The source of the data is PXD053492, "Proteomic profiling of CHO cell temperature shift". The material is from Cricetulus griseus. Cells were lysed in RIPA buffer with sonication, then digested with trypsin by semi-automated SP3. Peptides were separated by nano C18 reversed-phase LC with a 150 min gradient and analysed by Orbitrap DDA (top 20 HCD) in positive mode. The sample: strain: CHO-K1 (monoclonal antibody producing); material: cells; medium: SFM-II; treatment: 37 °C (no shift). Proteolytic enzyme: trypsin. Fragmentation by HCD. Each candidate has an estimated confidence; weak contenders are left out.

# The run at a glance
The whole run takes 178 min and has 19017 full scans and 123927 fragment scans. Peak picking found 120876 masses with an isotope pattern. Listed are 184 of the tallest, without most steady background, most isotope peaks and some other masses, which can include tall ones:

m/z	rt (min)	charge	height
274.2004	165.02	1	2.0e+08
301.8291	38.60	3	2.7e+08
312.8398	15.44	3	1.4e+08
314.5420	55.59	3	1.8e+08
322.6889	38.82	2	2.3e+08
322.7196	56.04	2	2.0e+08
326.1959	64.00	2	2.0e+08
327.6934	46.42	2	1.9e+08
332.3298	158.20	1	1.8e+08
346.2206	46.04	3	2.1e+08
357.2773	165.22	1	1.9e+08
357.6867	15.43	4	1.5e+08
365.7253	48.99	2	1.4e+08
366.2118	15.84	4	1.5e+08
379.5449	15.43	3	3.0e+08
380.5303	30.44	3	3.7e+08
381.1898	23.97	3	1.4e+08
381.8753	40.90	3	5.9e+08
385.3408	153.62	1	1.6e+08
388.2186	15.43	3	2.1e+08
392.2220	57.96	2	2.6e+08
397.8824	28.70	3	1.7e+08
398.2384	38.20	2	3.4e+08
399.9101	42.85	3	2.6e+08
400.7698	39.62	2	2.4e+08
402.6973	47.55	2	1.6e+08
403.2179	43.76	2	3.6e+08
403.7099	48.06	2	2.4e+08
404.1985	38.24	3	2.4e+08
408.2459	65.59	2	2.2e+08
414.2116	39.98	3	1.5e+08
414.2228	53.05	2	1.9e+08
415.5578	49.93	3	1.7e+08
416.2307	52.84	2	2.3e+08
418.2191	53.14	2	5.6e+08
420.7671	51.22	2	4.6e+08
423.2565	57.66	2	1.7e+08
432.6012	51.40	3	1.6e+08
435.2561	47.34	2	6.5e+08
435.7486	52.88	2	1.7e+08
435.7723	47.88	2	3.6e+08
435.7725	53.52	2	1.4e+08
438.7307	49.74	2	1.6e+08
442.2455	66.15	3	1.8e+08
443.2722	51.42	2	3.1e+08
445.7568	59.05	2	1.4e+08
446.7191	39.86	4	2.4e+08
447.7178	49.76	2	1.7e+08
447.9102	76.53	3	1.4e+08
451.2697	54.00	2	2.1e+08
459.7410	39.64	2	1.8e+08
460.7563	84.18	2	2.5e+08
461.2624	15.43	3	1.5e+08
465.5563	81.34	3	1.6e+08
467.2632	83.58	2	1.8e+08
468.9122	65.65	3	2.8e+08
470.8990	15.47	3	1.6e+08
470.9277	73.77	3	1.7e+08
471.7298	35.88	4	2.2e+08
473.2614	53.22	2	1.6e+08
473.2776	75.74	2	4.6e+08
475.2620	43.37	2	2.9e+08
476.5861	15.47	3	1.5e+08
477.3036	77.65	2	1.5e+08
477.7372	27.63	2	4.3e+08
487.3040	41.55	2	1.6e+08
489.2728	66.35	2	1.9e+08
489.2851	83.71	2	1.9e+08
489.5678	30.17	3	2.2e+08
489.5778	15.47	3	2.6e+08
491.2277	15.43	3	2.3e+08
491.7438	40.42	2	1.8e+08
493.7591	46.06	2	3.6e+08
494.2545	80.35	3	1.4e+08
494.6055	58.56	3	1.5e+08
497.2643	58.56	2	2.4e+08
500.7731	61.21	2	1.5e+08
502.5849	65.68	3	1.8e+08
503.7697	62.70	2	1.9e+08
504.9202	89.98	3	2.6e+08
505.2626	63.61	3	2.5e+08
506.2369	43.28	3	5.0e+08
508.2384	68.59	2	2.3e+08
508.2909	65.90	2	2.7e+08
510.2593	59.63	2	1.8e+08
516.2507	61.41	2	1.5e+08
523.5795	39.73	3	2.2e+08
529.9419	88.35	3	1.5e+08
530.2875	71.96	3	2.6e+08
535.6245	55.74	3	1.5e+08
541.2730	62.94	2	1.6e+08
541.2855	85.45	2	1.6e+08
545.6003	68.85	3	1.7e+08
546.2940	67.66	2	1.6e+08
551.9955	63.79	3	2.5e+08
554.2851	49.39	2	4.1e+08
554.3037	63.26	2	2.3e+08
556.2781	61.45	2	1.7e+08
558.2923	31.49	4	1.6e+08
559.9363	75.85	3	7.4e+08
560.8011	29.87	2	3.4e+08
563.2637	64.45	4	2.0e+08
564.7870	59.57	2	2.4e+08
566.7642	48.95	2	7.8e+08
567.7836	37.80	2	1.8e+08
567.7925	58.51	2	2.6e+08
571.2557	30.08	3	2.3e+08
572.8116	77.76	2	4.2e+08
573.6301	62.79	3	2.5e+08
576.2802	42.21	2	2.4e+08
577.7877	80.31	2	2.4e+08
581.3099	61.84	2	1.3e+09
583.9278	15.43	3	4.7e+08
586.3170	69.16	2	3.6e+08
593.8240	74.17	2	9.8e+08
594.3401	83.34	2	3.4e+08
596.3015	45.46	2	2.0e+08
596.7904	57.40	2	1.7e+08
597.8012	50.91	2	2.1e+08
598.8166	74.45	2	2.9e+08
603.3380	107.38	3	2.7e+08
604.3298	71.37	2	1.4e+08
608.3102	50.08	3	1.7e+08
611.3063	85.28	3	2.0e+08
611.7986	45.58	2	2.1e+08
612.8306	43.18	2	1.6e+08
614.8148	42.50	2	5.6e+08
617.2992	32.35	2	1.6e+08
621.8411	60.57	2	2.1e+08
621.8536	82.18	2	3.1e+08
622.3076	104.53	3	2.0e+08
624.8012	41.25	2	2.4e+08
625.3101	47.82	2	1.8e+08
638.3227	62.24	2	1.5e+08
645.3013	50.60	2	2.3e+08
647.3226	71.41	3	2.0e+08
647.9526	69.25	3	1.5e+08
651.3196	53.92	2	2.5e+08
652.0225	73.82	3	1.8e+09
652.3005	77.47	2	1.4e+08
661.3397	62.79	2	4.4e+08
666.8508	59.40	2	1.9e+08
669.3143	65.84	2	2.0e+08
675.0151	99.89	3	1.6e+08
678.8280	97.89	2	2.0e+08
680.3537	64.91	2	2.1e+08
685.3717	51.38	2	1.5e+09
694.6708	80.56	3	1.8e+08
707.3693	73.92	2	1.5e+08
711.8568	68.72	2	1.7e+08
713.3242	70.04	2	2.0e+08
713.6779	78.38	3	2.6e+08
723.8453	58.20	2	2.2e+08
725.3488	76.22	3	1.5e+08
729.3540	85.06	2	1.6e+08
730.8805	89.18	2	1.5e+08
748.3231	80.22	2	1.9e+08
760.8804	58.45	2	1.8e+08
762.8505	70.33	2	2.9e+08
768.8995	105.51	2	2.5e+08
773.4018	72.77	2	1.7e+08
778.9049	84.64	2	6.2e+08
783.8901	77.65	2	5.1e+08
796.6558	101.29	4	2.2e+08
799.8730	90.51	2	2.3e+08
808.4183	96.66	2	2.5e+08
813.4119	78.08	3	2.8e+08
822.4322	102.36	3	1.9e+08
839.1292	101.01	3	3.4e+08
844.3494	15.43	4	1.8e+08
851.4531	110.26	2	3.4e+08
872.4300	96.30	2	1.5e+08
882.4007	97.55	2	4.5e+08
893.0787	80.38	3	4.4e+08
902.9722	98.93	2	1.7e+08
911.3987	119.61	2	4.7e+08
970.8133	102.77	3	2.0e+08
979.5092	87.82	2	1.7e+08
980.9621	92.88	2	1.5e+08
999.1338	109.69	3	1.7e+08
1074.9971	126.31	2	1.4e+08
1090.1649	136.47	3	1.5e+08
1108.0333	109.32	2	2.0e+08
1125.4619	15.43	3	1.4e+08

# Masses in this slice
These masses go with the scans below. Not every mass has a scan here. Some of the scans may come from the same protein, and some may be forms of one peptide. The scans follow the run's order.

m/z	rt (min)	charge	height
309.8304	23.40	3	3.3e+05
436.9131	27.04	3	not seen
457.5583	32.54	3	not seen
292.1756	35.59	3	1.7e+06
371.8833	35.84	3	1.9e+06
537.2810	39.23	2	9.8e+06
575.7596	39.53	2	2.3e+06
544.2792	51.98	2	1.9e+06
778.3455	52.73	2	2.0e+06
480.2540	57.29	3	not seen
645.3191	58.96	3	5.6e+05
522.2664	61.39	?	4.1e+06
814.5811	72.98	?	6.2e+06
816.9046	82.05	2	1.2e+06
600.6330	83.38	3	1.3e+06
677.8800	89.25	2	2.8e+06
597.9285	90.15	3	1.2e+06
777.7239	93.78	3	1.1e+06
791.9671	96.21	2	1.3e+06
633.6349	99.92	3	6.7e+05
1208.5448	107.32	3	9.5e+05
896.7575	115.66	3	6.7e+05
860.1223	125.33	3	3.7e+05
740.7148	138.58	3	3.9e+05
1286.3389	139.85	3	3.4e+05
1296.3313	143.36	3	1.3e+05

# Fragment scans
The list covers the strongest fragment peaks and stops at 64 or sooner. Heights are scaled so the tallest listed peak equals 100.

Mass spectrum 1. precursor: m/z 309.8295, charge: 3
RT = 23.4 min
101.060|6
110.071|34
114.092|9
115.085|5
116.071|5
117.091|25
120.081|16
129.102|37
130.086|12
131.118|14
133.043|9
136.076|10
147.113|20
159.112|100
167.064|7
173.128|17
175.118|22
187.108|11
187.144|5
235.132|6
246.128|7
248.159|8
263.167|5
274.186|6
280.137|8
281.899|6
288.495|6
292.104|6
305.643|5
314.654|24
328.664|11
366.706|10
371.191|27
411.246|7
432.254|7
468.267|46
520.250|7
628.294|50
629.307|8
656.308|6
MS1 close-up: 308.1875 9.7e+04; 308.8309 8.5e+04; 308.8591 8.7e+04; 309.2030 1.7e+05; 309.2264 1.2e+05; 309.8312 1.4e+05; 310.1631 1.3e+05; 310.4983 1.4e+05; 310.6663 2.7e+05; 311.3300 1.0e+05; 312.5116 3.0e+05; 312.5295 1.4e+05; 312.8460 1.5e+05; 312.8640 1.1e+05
Peak annotations: y1 at 175.118, y2 at 274.186, y3 at 411.246, y4 at 468.267, y5 at 628.294, y5^2 at 314.654, y6^2 at 371.191, b2 at 187.108, a2 at 159.112, immonium H at 110.071, immonium C(cam) at 133.043
Peptide candidates:
#1 SVLC(+57.02)GHVR	high, 90%

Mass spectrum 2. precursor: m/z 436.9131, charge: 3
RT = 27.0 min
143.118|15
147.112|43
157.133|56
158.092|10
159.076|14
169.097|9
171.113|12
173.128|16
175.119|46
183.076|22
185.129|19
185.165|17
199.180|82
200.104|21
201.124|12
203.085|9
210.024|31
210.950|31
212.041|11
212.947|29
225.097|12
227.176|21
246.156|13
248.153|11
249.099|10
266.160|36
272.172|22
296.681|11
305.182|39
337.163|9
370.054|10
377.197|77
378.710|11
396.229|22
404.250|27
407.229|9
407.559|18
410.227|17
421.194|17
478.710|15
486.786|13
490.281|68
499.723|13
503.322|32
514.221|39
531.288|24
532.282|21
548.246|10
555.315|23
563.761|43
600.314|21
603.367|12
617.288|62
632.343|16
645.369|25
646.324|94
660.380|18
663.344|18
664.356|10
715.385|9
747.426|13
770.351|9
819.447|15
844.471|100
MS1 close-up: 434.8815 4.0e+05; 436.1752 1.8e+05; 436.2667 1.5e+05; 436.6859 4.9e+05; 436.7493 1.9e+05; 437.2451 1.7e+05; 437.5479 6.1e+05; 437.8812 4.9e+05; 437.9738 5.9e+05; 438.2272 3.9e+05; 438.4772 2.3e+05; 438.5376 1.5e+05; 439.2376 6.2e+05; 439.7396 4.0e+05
Peak annotations: y1 at 175.119, y2 at 246.156, y3 at 377.197, y4 at 490.281, y5 at 603.367, y6 at 660.380, y7 at 747.426, y8 at 844.471, y9^2 at 486.786, y10^2 at 555.315, b2 at 200.104, b3 at 337.163, b8 at 819.447, b8^2 at 410.227, b10^2 at 532.282, y1-17 at 158.092, b2-17 at 183.076
Peptide candidates:
#1 AQHKPSGLIMAR	high, 90%

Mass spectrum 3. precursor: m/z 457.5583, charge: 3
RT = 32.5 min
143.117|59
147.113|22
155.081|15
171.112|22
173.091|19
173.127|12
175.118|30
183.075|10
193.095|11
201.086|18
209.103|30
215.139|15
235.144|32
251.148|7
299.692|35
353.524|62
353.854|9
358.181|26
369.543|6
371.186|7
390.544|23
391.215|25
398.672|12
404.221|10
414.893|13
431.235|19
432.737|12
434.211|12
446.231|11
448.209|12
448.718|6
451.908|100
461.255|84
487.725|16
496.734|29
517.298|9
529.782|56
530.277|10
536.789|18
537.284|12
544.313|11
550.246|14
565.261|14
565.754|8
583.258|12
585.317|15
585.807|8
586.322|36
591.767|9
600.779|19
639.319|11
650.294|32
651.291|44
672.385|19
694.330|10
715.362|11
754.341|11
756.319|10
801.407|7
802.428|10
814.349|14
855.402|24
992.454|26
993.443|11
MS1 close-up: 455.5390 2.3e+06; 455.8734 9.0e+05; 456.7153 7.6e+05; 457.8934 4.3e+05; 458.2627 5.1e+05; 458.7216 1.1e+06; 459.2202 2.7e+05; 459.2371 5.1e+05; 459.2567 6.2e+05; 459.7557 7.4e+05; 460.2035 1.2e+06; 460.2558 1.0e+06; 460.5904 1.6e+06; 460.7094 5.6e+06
Peak annotations: y1 at 175.118, y5 at 639.319, y6 at 754.341, y7 at 855.402, y8 at 992.454, y8^2 at 496.734, y9^2 at 565.261, y10^2 at 600.779, b2 at 171.112, y8-18^2 at 487.725, y10-18^2 at 591.767, a2 at 143.117
Peptide candidates:
#1 AVAHHTDCTFIR	very high, 99%

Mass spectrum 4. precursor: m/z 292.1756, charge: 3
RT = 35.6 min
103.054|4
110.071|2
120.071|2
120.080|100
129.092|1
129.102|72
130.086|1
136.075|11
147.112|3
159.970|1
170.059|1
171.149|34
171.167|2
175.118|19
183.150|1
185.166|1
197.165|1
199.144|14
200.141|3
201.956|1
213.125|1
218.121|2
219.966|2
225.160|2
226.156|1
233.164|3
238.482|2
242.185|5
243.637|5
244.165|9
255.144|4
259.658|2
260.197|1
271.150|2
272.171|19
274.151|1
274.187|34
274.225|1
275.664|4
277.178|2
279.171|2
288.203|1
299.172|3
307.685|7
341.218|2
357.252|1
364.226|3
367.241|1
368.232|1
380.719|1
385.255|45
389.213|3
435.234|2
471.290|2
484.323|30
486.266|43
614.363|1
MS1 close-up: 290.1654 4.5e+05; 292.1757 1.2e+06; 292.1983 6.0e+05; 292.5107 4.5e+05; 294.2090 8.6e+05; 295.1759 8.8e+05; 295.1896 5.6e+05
Peak annotations: y1 at 175.118, y2 at 274.187, y3 at 389.213, y4 at 486.266, y4^2 at 243.637, y5 at 614.363, y5^2 at 307.685, y6^2 at 364.226, y5-17^2 at 299.172, a2 at 233.164, int. KP at 226.156, int. LK at 242.185, immonium F at 120.080
Peptide candidates:
#1 FLKPDVR	very high, 99%

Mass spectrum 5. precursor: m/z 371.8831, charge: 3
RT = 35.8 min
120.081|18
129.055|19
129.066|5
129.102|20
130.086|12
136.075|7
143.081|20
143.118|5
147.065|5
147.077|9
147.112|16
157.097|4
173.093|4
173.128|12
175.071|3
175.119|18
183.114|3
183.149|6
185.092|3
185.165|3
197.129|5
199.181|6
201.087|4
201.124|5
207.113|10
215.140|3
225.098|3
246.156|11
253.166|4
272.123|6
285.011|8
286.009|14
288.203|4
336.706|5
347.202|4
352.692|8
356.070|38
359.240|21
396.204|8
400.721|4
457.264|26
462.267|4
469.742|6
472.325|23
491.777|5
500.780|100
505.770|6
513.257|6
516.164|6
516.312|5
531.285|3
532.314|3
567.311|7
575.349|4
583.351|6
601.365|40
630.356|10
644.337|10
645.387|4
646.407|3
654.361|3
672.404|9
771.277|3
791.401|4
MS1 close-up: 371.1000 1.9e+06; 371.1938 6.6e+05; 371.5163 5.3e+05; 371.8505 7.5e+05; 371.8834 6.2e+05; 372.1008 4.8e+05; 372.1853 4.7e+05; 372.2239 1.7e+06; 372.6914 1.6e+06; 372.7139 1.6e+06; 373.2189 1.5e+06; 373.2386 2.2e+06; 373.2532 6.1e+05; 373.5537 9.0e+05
Peak annotations: y1 at 175.119, y2 at 246.156, y3 at 347.202, y6 at 644.337, y7^2 at 400.721, y8^2 at 457.264, y9^2 at 500.780, b2 at 201.124, y9-18^2 at 491.777, b2-18 at 183.114, a2 at 173.128
Peptide candidates:
#1 LSLRPAETAR	very high, 99%

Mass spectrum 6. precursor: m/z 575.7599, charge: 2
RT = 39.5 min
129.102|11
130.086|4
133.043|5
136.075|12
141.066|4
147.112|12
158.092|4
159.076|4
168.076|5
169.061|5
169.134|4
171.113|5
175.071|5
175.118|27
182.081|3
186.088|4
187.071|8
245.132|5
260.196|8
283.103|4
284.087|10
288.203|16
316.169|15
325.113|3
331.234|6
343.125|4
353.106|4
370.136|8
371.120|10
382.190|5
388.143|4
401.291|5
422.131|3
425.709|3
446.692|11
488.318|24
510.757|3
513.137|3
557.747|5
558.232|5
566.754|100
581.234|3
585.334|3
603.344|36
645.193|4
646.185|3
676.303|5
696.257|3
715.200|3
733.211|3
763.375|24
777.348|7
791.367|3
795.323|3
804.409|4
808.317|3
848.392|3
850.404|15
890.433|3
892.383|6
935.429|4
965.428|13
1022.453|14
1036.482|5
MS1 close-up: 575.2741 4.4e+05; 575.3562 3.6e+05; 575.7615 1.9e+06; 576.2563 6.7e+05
Peak annotations: y1 at 175.118, y2 at 288.203, y3 at 401.291, y4 at 488.318, y5 at 603.344, y6 at 763.375, y6^2 at 382.190, y7 at 850.404, y7^2 at 425.709, y8 at 965.428, y9 at 1022.453, b2 at 186.088, b4 at 388.143, y5-18 at 585.334, b2-18 at 168.076, b2-17 at 169.061, b3-18 at 283.103, b3-17 at 284.087, b4-18 at 370.136, b4-17 at 371.120, b6-18 at 645.193, b6-17 at 646.185, b7-17 at 733.211, a2 at 158.092, prec-18^2 at 566.754, immonium C(cam) at 133.043
Peptide candidates:
#1 QGDSC(+57.02)DSIIR	very high, 99%

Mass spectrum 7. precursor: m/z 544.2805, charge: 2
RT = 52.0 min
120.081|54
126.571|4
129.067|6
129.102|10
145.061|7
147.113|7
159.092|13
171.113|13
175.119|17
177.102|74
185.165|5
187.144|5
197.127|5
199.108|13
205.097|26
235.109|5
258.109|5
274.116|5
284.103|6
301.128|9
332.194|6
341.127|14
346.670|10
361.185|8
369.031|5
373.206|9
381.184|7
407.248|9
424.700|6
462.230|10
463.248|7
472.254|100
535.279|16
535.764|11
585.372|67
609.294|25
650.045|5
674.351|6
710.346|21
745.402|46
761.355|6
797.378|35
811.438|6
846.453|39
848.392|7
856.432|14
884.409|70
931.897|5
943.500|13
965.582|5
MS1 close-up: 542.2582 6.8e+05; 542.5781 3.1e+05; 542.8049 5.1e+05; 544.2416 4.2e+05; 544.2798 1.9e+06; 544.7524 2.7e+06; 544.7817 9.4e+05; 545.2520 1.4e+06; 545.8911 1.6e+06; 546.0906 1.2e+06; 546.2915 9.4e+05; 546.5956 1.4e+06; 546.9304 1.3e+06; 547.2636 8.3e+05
Peak annotations: y1 at 175.119, y5 at 585.372, y6 at 745.402, y6^2 at 373.206, y7 at 846.453, y8 at 943.500, y8^2 at 472.254, b2 at 145.061, y8-18^2 at 463.248, prec-18^2 at 535.279, prec-17^2 at 535.764
Peptide candidates:
#1 GSPTC(+57.02)PSLLR	very high, 99%
Likely interfering peptide: GFSSTFTGER [z=2] - b2 at 205.097, y3 at 361.185, y4 at 462.230, y6 at 710.346, y7 at 797.378, y8 at 884.409

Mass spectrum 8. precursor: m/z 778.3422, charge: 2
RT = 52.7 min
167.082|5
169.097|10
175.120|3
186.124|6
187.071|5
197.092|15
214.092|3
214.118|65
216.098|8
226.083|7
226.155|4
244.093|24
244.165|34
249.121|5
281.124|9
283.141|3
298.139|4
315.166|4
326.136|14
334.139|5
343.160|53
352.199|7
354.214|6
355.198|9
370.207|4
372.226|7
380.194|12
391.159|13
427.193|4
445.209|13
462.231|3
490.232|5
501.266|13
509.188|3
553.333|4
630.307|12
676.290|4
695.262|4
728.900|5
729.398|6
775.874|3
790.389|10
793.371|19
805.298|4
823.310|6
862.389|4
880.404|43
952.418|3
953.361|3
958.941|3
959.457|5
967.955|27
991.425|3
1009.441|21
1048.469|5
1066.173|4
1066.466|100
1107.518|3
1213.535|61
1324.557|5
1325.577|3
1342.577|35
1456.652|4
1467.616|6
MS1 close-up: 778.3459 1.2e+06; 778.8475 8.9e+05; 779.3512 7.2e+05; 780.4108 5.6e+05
Peak annotations: y2 at 244.165, y3 at 372.226, y4 at 501.266, y5 at 630.307, y6 at 793.371, y7 at 880.404, y8 at 1009.441, y9 at 1066.466, y10 at 1213.535, y11 at 1342.577, b2 at 214.118, b3 at 343.160, b4 at 490.232, b6 at 676.290, y2-18 at 226.155, y3-18 at 354.214, y3-17 at 355.198, y7-18 at 862.389, y8-18 at 991.425, y11-18 at 1324.557, b2-17 at 197.092, b3-17 at 326.136, a2 at 186.124, a3 at 315.166, a4 at 462.231, int. GE at 187.071, int. NE-28 at 216.098, int. NE-18 at 226.083, int. NE at 244.093, int. EFG at 334.139, int. NEF at 391.159, int. ESYE at 509.188
Peptide candidates:
#1 VNEFGESYEEQPK	high, 90%

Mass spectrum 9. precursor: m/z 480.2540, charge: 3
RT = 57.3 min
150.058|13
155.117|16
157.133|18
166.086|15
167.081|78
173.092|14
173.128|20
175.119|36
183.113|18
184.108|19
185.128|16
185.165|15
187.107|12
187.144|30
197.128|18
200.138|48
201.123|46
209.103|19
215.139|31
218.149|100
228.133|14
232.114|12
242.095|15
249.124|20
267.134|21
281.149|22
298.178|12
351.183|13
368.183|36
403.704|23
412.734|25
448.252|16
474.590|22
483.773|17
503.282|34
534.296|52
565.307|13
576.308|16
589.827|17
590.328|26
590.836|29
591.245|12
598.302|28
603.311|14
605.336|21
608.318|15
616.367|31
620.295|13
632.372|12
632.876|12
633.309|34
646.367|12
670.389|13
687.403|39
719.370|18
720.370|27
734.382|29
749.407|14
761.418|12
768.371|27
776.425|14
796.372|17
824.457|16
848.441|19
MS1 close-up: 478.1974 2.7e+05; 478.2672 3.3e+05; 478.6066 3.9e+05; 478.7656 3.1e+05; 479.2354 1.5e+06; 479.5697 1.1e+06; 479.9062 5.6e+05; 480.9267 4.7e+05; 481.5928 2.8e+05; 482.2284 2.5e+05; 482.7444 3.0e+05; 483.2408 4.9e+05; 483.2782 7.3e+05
Peak annotations: y2 at 218.149, y5 at 503.282, y6 at 616.367, y7 at 687.403, y8 at 824.457, y8^2 at 412.734, y9^2 at 448.252, y10^2 at 483.773, y11^2 at 534.296, y12^2 at 590.836, y2-18 at 200.138, y2-17 at 201.123
Peptide candidates:
#1 (-17.03)-QM(+15.99)LTAAHALAVDAK	high, 90%

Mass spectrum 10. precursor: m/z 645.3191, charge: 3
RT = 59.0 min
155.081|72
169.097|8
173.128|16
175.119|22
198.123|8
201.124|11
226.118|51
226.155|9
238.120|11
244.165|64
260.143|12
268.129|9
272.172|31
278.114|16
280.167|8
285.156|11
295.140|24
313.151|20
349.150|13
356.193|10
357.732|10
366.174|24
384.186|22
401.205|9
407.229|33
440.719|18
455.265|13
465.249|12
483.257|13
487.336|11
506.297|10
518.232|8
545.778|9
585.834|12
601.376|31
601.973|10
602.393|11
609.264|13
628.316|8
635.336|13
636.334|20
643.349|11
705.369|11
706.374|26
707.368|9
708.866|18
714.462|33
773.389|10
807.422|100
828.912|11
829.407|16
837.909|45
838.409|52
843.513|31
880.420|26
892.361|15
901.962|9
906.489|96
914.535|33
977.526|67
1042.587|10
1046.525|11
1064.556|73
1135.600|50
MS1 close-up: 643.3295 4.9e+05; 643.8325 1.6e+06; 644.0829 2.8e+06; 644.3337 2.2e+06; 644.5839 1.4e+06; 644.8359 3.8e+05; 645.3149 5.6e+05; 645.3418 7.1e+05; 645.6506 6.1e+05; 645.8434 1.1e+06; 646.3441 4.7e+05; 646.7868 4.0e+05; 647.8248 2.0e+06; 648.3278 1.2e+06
Peak annotations: y1 at 175.119, y4 at 487.336, y5 at 601.376, y6 at 714.462, y6^2 at 357.732, y7 at 843.513, y8 at 914.535, y9 at 1042.587, y11^2 at 585.834, y12^2 at 643.349, y13^2 at 708.866, y14^2 at 773.389, y15^2 at 837.909, y16^2 at 901.962, b2 at 260.143, b4 at 518.232, b8 at 892.361, b16^2 at 880.420, y15-18^2 at 828.912, y15-17^2 at 829.407, y15^2 13C at 838.409
Peptide candidates:
#1 MKEEMDGAQAELNALKR	very high, 99%
Likely interfering peptide: GPASAVTAEVYPK [z=2] - b2 at 155.081, b3 at 226.118, y2 at 244.165, b4 at 313.151, b5 at 384.186, y3 at 407.229, b6 at 483.257, y4 at 506.297, y5 at 635.336, y6 at 706.374, y7 at 807.422, y8 at 906.489, y9 at 977.526, y10 at 1064.556, y11 at 1135.600

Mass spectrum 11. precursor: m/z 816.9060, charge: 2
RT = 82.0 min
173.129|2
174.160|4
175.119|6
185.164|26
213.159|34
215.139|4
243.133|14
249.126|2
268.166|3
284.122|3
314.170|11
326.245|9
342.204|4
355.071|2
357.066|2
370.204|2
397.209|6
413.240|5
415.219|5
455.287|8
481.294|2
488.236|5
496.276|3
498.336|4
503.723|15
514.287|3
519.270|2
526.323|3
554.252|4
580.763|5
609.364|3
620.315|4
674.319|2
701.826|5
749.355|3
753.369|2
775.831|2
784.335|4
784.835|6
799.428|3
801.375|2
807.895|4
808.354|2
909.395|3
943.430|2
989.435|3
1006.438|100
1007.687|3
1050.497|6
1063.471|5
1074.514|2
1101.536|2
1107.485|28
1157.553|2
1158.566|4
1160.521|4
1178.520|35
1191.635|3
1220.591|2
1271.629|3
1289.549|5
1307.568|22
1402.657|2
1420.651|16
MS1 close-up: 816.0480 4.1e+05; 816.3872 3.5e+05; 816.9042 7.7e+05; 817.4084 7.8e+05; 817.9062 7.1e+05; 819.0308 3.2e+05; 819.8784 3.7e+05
Peak annotations: y1 at 175.119, y4 at 519.270, y5 at 620.315, y6 at 749.355, y7 at 909.395, y8 at 1006.438, y8^2 at 503.723, y9 at 1107.485, y9^2 at 554.252, y10 at 1178.520, y11 at 1307.568, y12 at 1420.651, b2 at 213.159, b3 at 326.245, b4 at 455.287, b5 at 526.323, y10-18 at 1160.521, y10-18^2 at 580.763, y11-18 at 1289.549, y12-18 at 1402.657, y12-18^2 at 701.826, b6-18 at 609.364, a2 at 185.164, prec-18^2 at 807.895, int. LE-28 at 215.139, int. LE at 243.133, int. LEA at 314.170, int. VLE at 342.204, int. VLEA at 413.240, int. LEAT at 415.219
Peptide candidates:
#1 LVLEATPC(+57.02)ETGWTR	very high, 99%

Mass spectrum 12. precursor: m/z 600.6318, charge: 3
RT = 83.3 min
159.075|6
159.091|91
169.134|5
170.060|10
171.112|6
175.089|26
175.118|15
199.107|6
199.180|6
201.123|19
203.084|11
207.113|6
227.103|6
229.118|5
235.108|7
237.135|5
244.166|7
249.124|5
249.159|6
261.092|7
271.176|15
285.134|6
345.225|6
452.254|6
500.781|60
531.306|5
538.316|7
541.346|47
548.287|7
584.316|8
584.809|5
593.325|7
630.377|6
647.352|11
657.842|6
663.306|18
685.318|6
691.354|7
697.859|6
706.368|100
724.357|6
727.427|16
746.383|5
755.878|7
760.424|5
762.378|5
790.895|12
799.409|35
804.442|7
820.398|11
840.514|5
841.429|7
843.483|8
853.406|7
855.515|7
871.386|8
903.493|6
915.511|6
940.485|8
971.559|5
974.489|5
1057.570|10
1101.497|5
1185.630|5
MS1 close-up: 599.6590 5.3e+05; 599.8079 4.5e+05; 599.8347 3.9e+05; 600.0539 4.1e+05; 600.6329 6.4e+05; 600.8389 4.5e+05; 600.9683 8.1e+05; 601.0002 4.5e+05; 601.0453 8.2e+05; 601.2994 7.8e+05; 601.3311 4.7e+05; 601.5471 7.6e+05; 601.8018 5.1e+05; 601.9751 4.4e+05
Peak annotations: y1 at 175.118, y3 at 345.225, y5 at 541.346, y5^2 at 271.176, y6 at 727.427, y7 at 855.515, y9 at 1057.570, y10 at 1185.630, y10^2 at 593.325, y11^2 at 657.842, y12^2 at 706.368, y13^2 at 799.409, b2 at 203.084, y10-18^2 at 584.316, y10-17^2 at 584.809, y12-17^2 at 697.859, y13-17^2 at 790.895, a2 at 175.089, int. VA at 171.112, int. PE-28 at 199.107, int. PE at 227.103, int. PEQSDK at 685.318, immonium W at 159.091
Peptide candidates:
#1 AMWPEQSDKWPVAVR	very high, 99%

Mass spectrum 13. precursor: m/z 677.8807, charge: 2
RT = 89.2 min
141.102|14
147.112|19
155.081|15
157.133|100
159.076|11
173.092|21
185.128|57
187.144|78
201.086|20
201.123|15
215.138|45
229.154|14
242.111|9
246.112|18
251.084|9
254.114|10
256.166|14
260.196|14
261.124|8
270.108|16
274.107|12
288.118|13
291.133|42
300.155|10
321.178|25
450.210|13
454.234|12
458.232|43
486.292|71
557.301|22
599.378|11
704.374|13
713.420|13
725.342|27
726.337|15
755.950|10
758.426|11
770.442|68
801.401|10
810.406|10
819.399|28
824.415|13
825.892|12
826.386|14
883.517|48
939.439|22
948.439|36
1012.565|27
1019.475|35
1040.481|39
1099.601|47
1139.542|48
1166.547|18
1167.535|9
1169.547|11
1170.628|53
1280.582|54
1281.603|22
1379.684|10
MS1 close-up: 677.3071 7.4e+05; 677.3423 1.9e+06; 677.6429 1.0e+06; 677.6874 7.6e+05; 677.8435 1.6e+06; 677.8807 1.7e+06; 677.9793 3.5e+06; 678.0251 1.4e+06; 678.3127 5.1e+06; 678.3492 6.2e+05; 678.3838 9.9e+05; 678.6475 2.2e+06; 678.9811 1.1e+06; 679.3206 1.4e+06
Peak annotations: y1 at 147.112, y2 at 260.196, y4 at 486.292, y5 at 599.378, y6 at 713.420, y7 at 770.442, y8 at 883.517, y9 at 1012.565, y10 at 1099.601, y11 at 1170.628, b2 at 185.128, b3 at 256.166, b5-18 at 454.234, a2 at 157.133, int. ASE-18 at 270.108, int. ASE at 288.118, int. ELG at 300.155
Peptide candidates:
#1 AIASELGNLPELK	very high, 99%
Likely interfering peptide: TIVTDVFQGSMR [z=2] - b2 at 215.138, y4 at 450.210, y6 at 725.342, y8 at 939.439, y9 at 1040.481, y10 at 1139.542

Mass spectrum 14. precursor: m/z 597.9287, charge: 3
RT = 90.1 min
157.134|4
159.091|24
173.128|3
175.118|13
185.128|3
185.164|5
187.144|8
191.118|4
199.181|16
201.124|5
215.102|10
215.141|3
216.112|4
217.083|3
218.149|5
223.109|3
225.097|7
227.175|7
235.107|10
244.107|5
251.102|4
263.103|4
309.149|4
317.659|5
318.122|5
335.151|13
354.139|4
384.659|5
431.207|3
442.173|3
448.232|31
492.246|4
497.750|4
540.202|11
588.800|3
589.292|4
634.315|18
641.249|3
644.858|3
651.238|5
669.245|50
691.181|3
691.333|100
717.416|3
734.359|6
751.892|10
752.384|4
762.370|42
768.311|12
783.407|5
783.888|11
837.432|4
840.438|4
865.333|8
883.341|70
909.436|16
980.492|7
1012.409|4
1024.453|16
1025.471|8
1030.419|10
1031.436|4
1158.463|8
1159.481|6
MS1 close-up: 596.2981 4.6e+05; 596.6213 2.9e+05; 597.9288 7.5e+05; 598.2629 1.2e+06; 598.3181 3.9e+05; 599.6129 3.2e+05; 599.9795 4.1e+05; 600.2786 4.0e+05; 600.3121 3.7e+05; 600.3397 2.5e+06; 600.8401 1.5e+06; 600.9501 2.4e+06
Peak annotations: y1 at 175.118, y2 at 335.151, y3 at 448.232, y4 at 634.315, y4^2 at 317.659, y5 at 691.333, y6 at 762.370, y7 at 909.436, y8 at 1024.453, b2 at 225.097, b3 at 354.139, b5 at 540.202, b6 at 669.245, b7 at 768.311, b7^2 at 384.659, b8 at 883.341, b8^2 at 442.173, b11 at 1158.463, y2-17 at 318.122, y3-17 at 431.207, y4-17^2 at 309.149, b6-18 at 651.238, b8-18 at 865.333, a6 at 641.249, int. VD at 215.102, int. GW-28 at 216.112, int. SE at 217.083, int. DF-28 at 235.107, int. GW at 244.107, int. DF at 263.103, immonium W at 159.091
Peptide candidates:
#1 HSEGEEVDFAGWLC(+57.02)R	very high, 99%

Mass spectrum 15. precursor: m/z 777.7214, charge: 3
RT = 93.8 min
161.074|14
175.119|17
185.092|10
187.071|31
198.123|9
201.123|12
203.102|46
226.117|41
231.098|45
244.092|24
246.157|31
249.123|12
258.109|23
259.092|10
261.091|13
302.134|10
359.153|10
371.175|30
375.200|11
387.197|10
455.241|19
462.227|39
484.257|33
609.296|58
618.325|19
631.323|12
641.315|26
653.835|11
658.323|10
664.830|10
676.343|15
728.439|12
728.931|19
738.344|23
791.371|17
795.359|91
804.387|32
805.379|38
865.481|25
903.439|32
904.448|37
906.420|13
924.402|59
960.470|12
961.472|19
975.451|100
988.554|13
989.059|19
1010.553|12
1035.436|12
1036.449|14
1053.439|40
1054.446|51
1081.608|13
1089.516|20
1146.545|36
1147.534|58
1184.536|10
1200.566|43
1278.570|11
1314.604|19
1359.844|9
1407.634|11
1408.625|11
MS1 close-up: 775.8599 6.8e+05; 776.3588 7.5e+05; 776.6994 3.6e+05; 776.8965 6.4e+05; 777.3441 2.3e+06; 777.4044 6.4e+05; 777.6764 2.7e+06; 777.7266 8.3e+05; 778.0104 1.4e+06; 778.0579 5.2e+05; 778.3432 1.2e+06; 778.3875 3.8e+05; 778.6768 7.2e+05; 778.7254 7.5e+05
Peak annotations: y6 at 676.343, y7 at 791.371, y9 at 975.451, y11 at 1200.566, y12 at 1314.604, b2 at 231.098, b3 at 302.134, b4 at 359.153, y6-18 at 658.323, a2 at 203.102
Peptide candidates:
#1 TEAGVSIFLVNPQPSN(+0.98)GHFSTK	high, 90%

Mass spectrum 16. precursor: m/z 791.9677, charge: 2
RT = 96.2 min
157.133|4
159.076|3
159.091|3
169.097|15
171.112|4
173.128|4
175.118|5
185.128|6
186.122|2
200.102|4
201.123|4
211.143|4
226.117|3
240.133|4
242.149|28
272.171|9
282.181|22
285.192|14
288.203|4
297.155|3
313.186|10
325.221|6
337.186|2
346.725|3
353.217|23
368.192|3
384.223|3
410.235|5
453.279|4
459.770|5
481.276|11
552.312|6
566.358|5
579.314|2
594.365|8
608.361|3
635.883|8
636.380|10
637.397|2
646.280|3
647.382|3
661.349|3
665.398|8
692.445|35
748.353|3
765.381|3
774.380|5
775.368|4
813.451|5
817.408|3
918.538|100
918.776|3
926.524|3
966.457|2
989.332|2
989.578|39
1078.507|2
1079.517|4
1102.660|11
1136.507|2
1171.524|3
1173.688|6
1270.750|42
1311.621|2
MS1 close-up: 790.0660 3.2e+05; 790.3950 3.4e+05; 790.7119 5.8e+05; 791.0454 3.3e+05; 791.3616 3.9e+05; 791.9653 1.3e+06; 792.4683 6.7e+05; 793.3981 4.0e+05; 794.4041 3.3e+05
Peak annotations: y1 at 175.118, y2 at 272.171, y6 at 692.445, y8 at 918.538, y8^2 at 459.770, y9 at 989.578, y10 at 1102.660, y11 at 1173.688, y12 at 1270.750, y12^2 at 635.883, b2 at 185.128, b3 at 242.149, b4 at 313.186, b5 at 410.235, b6 at 481.276, b7 at 594.365, b8 at 665.398, b8-18 at 647.382, a2 at 157.133, a4 at 285.192, a6 at 453.279, a8 at 637.397, int. AP at 169.097, int. AGA at 200.102, int. PL at 211.143, int. GAP at 226.117, int. APA at 240.133, int. PAL at 282.181, int. AGAP at 297.155, int. APAL at 353.217, int. PALAPE at 579.314, y12^2 13C at 636.380
Peptide candidates:
#1 LAGAPALAPEPPLIPR	very high, 99%

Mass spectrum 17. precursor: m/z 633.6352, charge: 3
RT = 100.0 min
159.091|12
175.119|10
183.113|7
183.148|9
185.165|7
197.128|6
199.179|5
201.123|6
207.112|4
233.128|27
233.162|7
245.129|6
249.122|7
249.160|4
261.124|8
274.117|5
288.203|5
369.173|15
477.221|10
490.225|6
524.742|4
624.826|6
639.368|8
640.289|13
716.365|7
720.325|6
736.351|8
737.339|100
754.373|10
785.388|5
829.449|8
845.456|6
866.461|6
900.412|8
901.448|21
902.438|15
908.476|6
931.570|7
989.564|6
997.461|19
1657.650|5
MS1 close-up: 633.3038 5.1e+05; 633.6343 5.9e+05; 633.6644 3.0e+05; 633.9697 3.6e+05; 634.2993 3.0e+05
Peak annotations: y1 at 175.119, y4 at 477.221, y5 at 640.289, y6 at 737.339, y6^2 at 369.173, y7 at 900.412, y8 at 997.461, b6 at 754.373, b7 at 901.448, y6-17 at 720.325, int. VT-18 at 183.113, int. VT at 201.123, int. PY-28 at 233.128, int. FP at 245.129, int. TF at 249.122, int. PY at 261.124
Peptide candidates:
#1 DKYFVTFPYPYMNGR selected as M+1	very high, 99%

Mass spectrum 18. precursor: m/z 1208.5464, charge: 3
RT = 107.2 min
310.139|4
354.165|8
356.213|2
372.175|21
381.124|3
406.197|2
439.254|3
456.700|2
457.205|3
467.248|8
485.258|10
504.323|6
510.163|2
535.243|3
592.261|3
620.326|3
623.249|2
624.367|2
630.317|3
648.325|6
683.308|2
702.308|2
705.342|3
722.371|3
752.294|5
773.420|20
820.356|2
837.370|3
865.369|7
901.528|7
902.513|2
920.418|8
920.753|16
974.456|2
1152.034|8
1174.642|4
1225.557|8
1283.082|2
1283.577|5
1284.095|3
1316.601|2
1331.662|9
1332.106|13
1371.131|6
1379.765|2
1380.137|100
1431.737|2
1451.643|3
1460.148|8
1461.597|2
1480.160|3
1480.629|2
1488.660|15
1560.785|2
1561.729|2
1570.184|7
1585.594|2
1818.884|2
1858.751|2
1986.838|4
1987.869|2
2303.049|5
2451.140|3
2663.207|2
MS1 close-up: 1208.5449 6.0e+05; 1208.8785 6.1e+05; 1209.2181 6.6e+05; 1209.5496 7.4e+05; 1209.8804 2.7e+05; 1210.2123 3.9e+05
Peak annotations: y4 at 504.323, y7 at 773.420, y8 at 901.528, y11 at 1174.642, y13 at 1431.737, y14 at 1560.785, y16 at 1818.884, y17^2 at 974.456, y20 at 2303.049, y20^2 at 1152.034, y21^2 at 1225.557, y22^2 at 1283.082, y24^2 at 1380.137, y25^2 at 1460.148, y26^2 at 1488.660, y27^2 at 1570.184, b3 at 372.175, b4 at 485.258, b5 at 648.325, b6 at 705.342, b7 at 865.369, y24-18^2 at 1371.131, y25-17^2 at 1451.643, y26-17^2 at 1480.160, b3-18 at 354.165, b4-18 at 467.248, b5-18 at 630.317, a5 at 620.326, int. PPD at 310.139, int. YGC(+57.02) at 381.124, int. ELY at 406.197, int. PPDF at 457.205, y22^2 13C at 1283.577
Peptide candidates:
#1 EIELYGC(+57.02)PPDFPEEEEEEEQSSVKPGDLIMK	very high, 99%

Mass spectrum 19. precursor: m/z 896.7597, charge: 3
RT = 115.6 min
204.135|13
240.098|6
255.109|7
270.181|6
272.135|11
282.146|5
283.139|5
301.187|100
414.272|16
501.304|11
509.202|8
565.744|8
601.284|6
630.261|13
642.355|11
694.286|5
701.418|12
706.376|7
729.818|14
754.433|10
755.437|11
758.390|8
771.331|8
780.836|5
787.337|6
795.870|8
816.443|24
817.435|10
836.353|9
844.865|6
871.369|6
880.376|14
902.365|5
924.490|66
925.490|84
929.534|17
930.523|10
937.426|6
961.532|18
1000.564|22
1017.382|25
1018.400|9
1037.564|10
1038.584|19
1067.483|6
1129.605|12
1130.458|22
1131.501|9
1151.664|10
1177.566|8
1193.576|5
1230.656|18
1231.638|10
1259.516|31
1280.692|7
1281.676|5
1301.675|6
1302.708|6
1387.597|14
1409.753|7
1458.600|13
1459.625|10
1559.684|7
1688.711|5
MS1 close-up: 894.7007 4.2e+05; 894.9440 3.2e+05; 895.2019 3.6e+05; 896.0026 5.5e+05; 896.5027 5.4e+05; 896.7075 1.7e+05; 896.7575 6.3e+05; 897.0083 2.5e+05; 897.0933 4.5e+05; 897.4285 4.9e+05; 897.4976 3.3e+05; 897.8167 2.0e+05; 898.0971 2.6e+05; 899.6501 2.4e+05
Peak annotations: y2 at 204.135, y3 at 301.187, y4 at 414.272, y5 at 501.304, y7 at 701.418, y8 at 816.443, y9 at 929.534, y10 at 1000.564, y11 at 1129.605, y12 at 1230.656, y13 at 1301.675, b2 at 272.135, b5 at 601.284, b7 at 787.337, b8 at 902.365, b9 at 1017.382, b9^2 at 509.202, b10 at 1130.458, b10^2 at 565.744, b11 at 1259.516, b11^2 at 630.261, b12 at 1387.597, b12^2 at 694.286, b13 at 1458.600, b13^2 at 729.818, b14 at 1559.684, b15 at 1688.711, b15^2 at 844.865, b16^2 at 880.376, y13-18^2 at 642.355, y14-18^2 at 706.376, b2-17 at 255.109, b14-18^2 at 771.331, b15-17^2 at 836.353, b16-18^2 at 871.369
Peptide candidates:
#1 DRPMTGEDDLEQATEALDSISLPGK	very high, 99%

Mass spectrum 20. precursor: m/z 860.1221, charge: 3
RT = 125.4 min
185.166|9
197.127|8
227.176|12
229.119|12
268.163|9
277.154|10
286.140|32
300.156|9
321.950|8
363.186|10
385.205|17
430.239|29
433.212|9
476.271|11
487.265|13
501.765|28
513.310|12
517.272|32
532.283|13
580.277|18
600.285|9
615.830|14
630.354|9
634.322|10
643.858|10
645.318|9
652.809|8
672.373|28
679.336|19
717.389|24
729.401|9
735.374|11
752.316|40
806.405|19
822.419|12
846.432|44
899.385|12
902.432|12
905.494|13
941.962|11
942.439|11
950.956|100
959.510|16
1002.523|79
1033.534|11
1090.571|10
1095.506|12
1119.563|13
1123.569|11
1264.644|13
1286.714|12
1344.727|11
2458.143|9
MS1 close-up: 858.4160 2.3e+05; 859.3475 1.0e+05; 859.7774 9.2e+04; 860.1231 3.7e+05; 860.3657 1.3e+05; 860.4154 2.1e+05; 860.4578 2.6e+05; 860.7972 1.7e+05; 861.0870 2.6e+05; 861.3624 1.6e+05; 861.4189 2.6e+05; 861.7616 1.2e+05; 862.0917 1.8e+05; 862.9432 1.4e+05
Peak annotations: y4 at 430.239, y5 at 517.272, y6 at 630.354, y7 at 717.389, y8 at 846.432, y9 at 959.510, y19^2 at 1002.523, b2 at 227.176, b12 at 1286.714, b12^2 at 643.858, b13^2 at 672.373, y21-17^2 at 1119.563, int. VGE at 286.140, int. GEL at 300.156, int. SISP at 385.205
Peptide candidates:
#1 IIPNHELVGELAGLYLESISPSAR	high, 90%

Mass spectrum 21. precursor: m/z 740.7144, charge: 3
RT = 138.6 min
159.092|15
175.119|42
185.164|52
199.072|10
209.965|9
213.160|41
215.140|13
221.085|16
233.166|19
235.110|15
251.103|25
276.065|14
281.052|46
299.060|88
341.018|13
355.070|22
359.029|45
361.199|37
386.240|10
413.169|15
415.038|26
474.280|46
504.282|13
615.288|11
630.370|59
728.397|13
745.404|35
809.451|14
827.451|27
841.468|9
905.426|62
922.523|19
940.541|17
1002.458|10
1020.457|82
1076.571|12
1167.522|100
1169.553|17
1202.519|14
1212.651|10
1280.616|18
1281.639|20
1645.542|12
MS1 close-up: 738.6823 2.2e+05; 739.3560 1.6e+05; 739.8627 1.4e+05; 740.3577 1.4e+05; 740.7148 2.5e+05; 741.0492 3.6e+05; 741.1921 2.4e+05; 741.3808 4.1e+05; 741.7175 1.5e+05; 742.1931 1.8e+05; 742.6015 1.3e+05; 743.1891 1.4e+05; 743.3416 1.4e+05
Peak annotations: y1 at 175.119, y2 at 361.199, y3 at 474.280, y5 at 630.370, y6 at 745.404, y7 at 905.426, y8 at 1020.457, y9 at 1167.522, y10 at 1280.616, b2 at 213.160, b8 at 827.451, b9 at 940.541, y8-18 at 1002.458, b8-18 at 809.451, b9-18 at 922.523, a2 at 185.164, int. TL at 215.140, int. DC(+57.02) at 276.065, immonium W at 159.092
Peptide candidates:
#1 VLLADVDTLLFDC(+57.02)DGVLWR	very high, 99%

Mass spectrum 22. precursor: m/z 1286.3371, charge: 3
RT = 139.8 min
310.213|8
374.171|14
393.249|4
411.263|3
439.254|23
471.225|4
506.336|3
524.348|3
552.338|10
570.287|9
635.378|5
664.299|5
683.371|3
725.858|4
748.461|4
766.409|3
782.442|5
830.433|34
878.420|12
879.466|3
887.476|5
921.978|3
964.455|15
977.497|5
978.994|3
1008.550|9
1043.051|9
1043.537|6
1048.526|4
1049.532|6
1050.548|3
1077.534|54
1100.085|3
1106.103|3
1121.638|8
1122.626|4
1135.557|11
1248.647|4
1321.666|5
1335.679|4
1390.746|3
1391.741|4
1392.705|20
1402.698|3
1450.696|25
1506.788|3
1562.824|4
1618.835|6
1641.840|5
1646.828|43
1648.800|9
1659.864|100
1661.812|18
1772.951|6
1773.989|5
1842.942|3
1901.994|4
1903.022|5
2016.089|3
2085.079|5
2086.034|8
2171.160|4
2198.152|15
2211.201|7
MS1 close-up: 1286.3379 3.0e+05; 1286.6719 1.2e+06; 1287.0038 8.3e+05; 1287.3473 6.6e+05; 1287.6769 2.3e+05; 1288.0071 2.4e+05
Peak annotations: y5 at 664.299, y7 at 878.420, y8 at 977.497, y9 at 1048.526, y10 at 1135.557, y11 at 1248.647, y12 at 1335.679, y13 at 1392.705, y15 at 1562.824, y16 at 1659.864, y16^2 at 830.433, y17 at 1772.951, y18 at 1901.994, y21 at 2211.201, y21^2 at 1106.103, y26^2 at 1390.746, b8 at 964.455, b9 at 1077.534, b11 at 1321.666, b12 at 1450.696, b12^2 at 725.858, b14 at 1646.828, b16 at 1842.942, b16^2 at 921.978, b18 at 2085.079, b18^2 at 1043.051, b19 at 2198.152, y16-18 at 1641.840, a14 at 1618.835, int. VLP at 310.213, int. PFE at 374.171, int. PVPV at 393.249, int. PVLE at 439.254, int. PFEP at 471.225, int. PVPVL at 506.336, int. PVLEI at 552.338, int. PVPVLE at 635.378
Peptide candidates:
#1 YGIRDEMVLPFEPVPVLEIPGIGSLSAVTLC(+57.02)DELK	very high, 99%

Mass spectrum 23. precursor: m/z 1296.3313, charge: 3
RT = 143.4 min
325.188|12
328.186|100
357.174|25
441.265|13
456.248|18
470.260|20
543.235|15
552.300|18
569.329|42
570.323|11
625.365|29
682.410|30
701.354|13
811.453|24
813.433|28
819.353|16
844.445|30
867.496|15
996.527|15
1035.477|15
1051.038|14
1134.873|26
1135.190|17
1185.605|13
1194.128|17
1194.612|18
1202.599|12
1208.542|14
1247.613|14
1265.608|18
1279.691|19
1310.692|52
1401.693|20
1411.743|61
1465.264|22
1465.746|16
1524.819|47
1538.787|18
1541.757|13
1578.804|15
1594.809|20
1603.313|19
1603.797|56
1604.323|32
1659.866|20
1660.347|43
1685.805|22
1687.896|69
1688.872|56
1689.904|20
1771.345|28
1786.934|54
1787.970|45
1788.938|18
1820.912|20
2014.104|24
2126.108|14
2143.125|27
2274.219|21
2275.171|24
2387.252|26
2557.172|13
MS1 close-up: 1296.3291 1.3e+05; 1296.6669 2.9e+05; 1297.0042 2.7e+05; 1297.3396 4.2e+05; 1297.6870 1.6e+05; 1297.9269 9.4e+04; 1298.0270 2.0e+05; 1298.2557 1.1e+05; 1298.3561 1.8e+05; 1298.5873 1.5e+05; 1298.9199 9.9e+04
Peak annotations: y5 at 625.365, y7 at 867.496, y8 at 996.527, y11 at 1310.692, y12 at 1411.743, y13 at 1524.819, y14 at 1687.896, y14^2 at 844.445, y15 at 1786.934, y17 at 2014.104, y18 at 2143.125, y20 at 2387.252, y20^2 at 1194.128, y25^2 at 1465.264, y26^2 at 1538.787, y27^2 at 1603.313, y28^2 at 1659.866, b3 at 328.186, b4 at 441.265, b5 at 569.329, b6 at 682.410, b7 at 811.453, b10 at 1202.599, b12 at 1401.693, y18-17 at 2126.108, y20-17^2 at 1185.605, y27-17^2 at 1594.809, b5-17 at 552.300, int. DLQ at 357.174, int. ENIV at 456.248, int. LDLQ at 470.260
Peptide candidates:
#1 VLDLQLEFDEQAVLMENIVYLTNSLELEHIEVK	very high, 99%

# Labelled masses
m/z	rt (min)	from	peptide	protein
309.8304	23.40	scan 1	SVLC(+57.02)GHVR	Wdr81
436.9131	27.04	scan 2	AQHKPSGLIMAR	Map2k2
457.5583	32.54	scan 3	AVAHHTDCTFIR	26S protease regulatory subunit 8 (G3HCU8)
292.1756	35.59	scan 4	FLKPDVR	Ptk2
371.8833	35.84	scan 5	LSLRPAETAR	Mief1
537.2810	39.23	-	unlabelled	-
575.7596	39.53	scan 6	QGDSC(+57.02)DSIIR	Lars1
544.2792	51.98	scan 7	GSPTC(+57.02)PSLLR	Wdr81
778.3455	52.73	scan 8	VNEFGESYEEQPK	Lipid scramblase CLPTM1L (G3IKL1)
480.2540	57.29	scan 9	(-17.03)-QM(+15.99)LTAAHALAVDAK	Ptk2
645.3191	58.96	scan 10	MKEEMDGAQAELNALKR	Tumor susceptibility protein (A0A061I931)
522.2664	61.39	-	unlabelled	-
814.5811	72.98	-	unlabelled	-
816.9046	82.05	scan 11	LVLEATPC(+57.02)ETGWTR	Wdr81
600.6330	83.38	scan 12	AMWPEQSDKWPVAVR	Lars1
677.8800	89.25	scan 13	AIASELGNLPELK	Lars1
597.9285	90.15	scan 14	HSEGEEVDFAGWLC(+57.02)R	Map2k2
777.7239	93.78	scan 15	TEAGVSIFLVNPQPSN(+0.98)GHFSTK	Lars1
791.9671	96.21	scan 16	LAGAPALAPEPPLIPR	Wdr81
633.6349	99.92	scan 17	DKYFVTFPYPYMNGR selected as M+1	Lars1
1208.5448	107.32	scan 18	EIELYGC(+57.02)PPDFPEEEEEEEQSSVKPGDLIMK	Lars1
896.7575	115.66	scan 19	DRPMTGEDDLEQATEALDSISLPGK	Wdr81
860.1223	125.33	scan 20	IIPNHELVGELAGLYLESISPSAR	Wdr81
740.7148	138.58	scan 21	VLLADVDTLLFDC(+57.02)DGVLWR	Pgp
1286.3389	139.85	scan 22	YGIRDEMVLPFEPVPVLEIPGIGSLSAVTLC(+57.02)DELK	Lars1
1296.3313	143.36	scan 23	VLDLQLEFDEQAVLMENIVYLTNSLELEHIEVK	Lars1

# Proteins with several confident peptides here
- Scans 1, 7, 11, 16, 19 and 20: 6 peptides of WD repeat-containing protein 81 (Wdr81, A0A9J7GD94). These scans cover residues 209-218, 459-466, 590-605, 631-669 and 1508-1531 of its 1945 residues.
- Scans 2 and 14: 2 peptides of Dual specificity mitogen-activated protein kinase kinase 2 (Map2k2, A0A8C2M187). These scans cover residues 89-100 and 371-385 of its 400 residues.
- Scans 4 and 9: 2 peptides of Focal adhesion kinase 1 (Ptk2, A0A9J7K5K0). These scans cover residues 876-882 and 1066-1079 of its 1099 residues.
- Scans 6, 12, 13, 15, 17, 18, 22 and 23: 8 peptides of Leucine--tRNA ligase, cytoplasmic (Lars1, A0A9J7JD54). These scans cover residues 46-60, 109-139, 418-452, 693-707, 973-985, 1009-1041, 1065-1086 and 1091-1100 of its 1178 residues.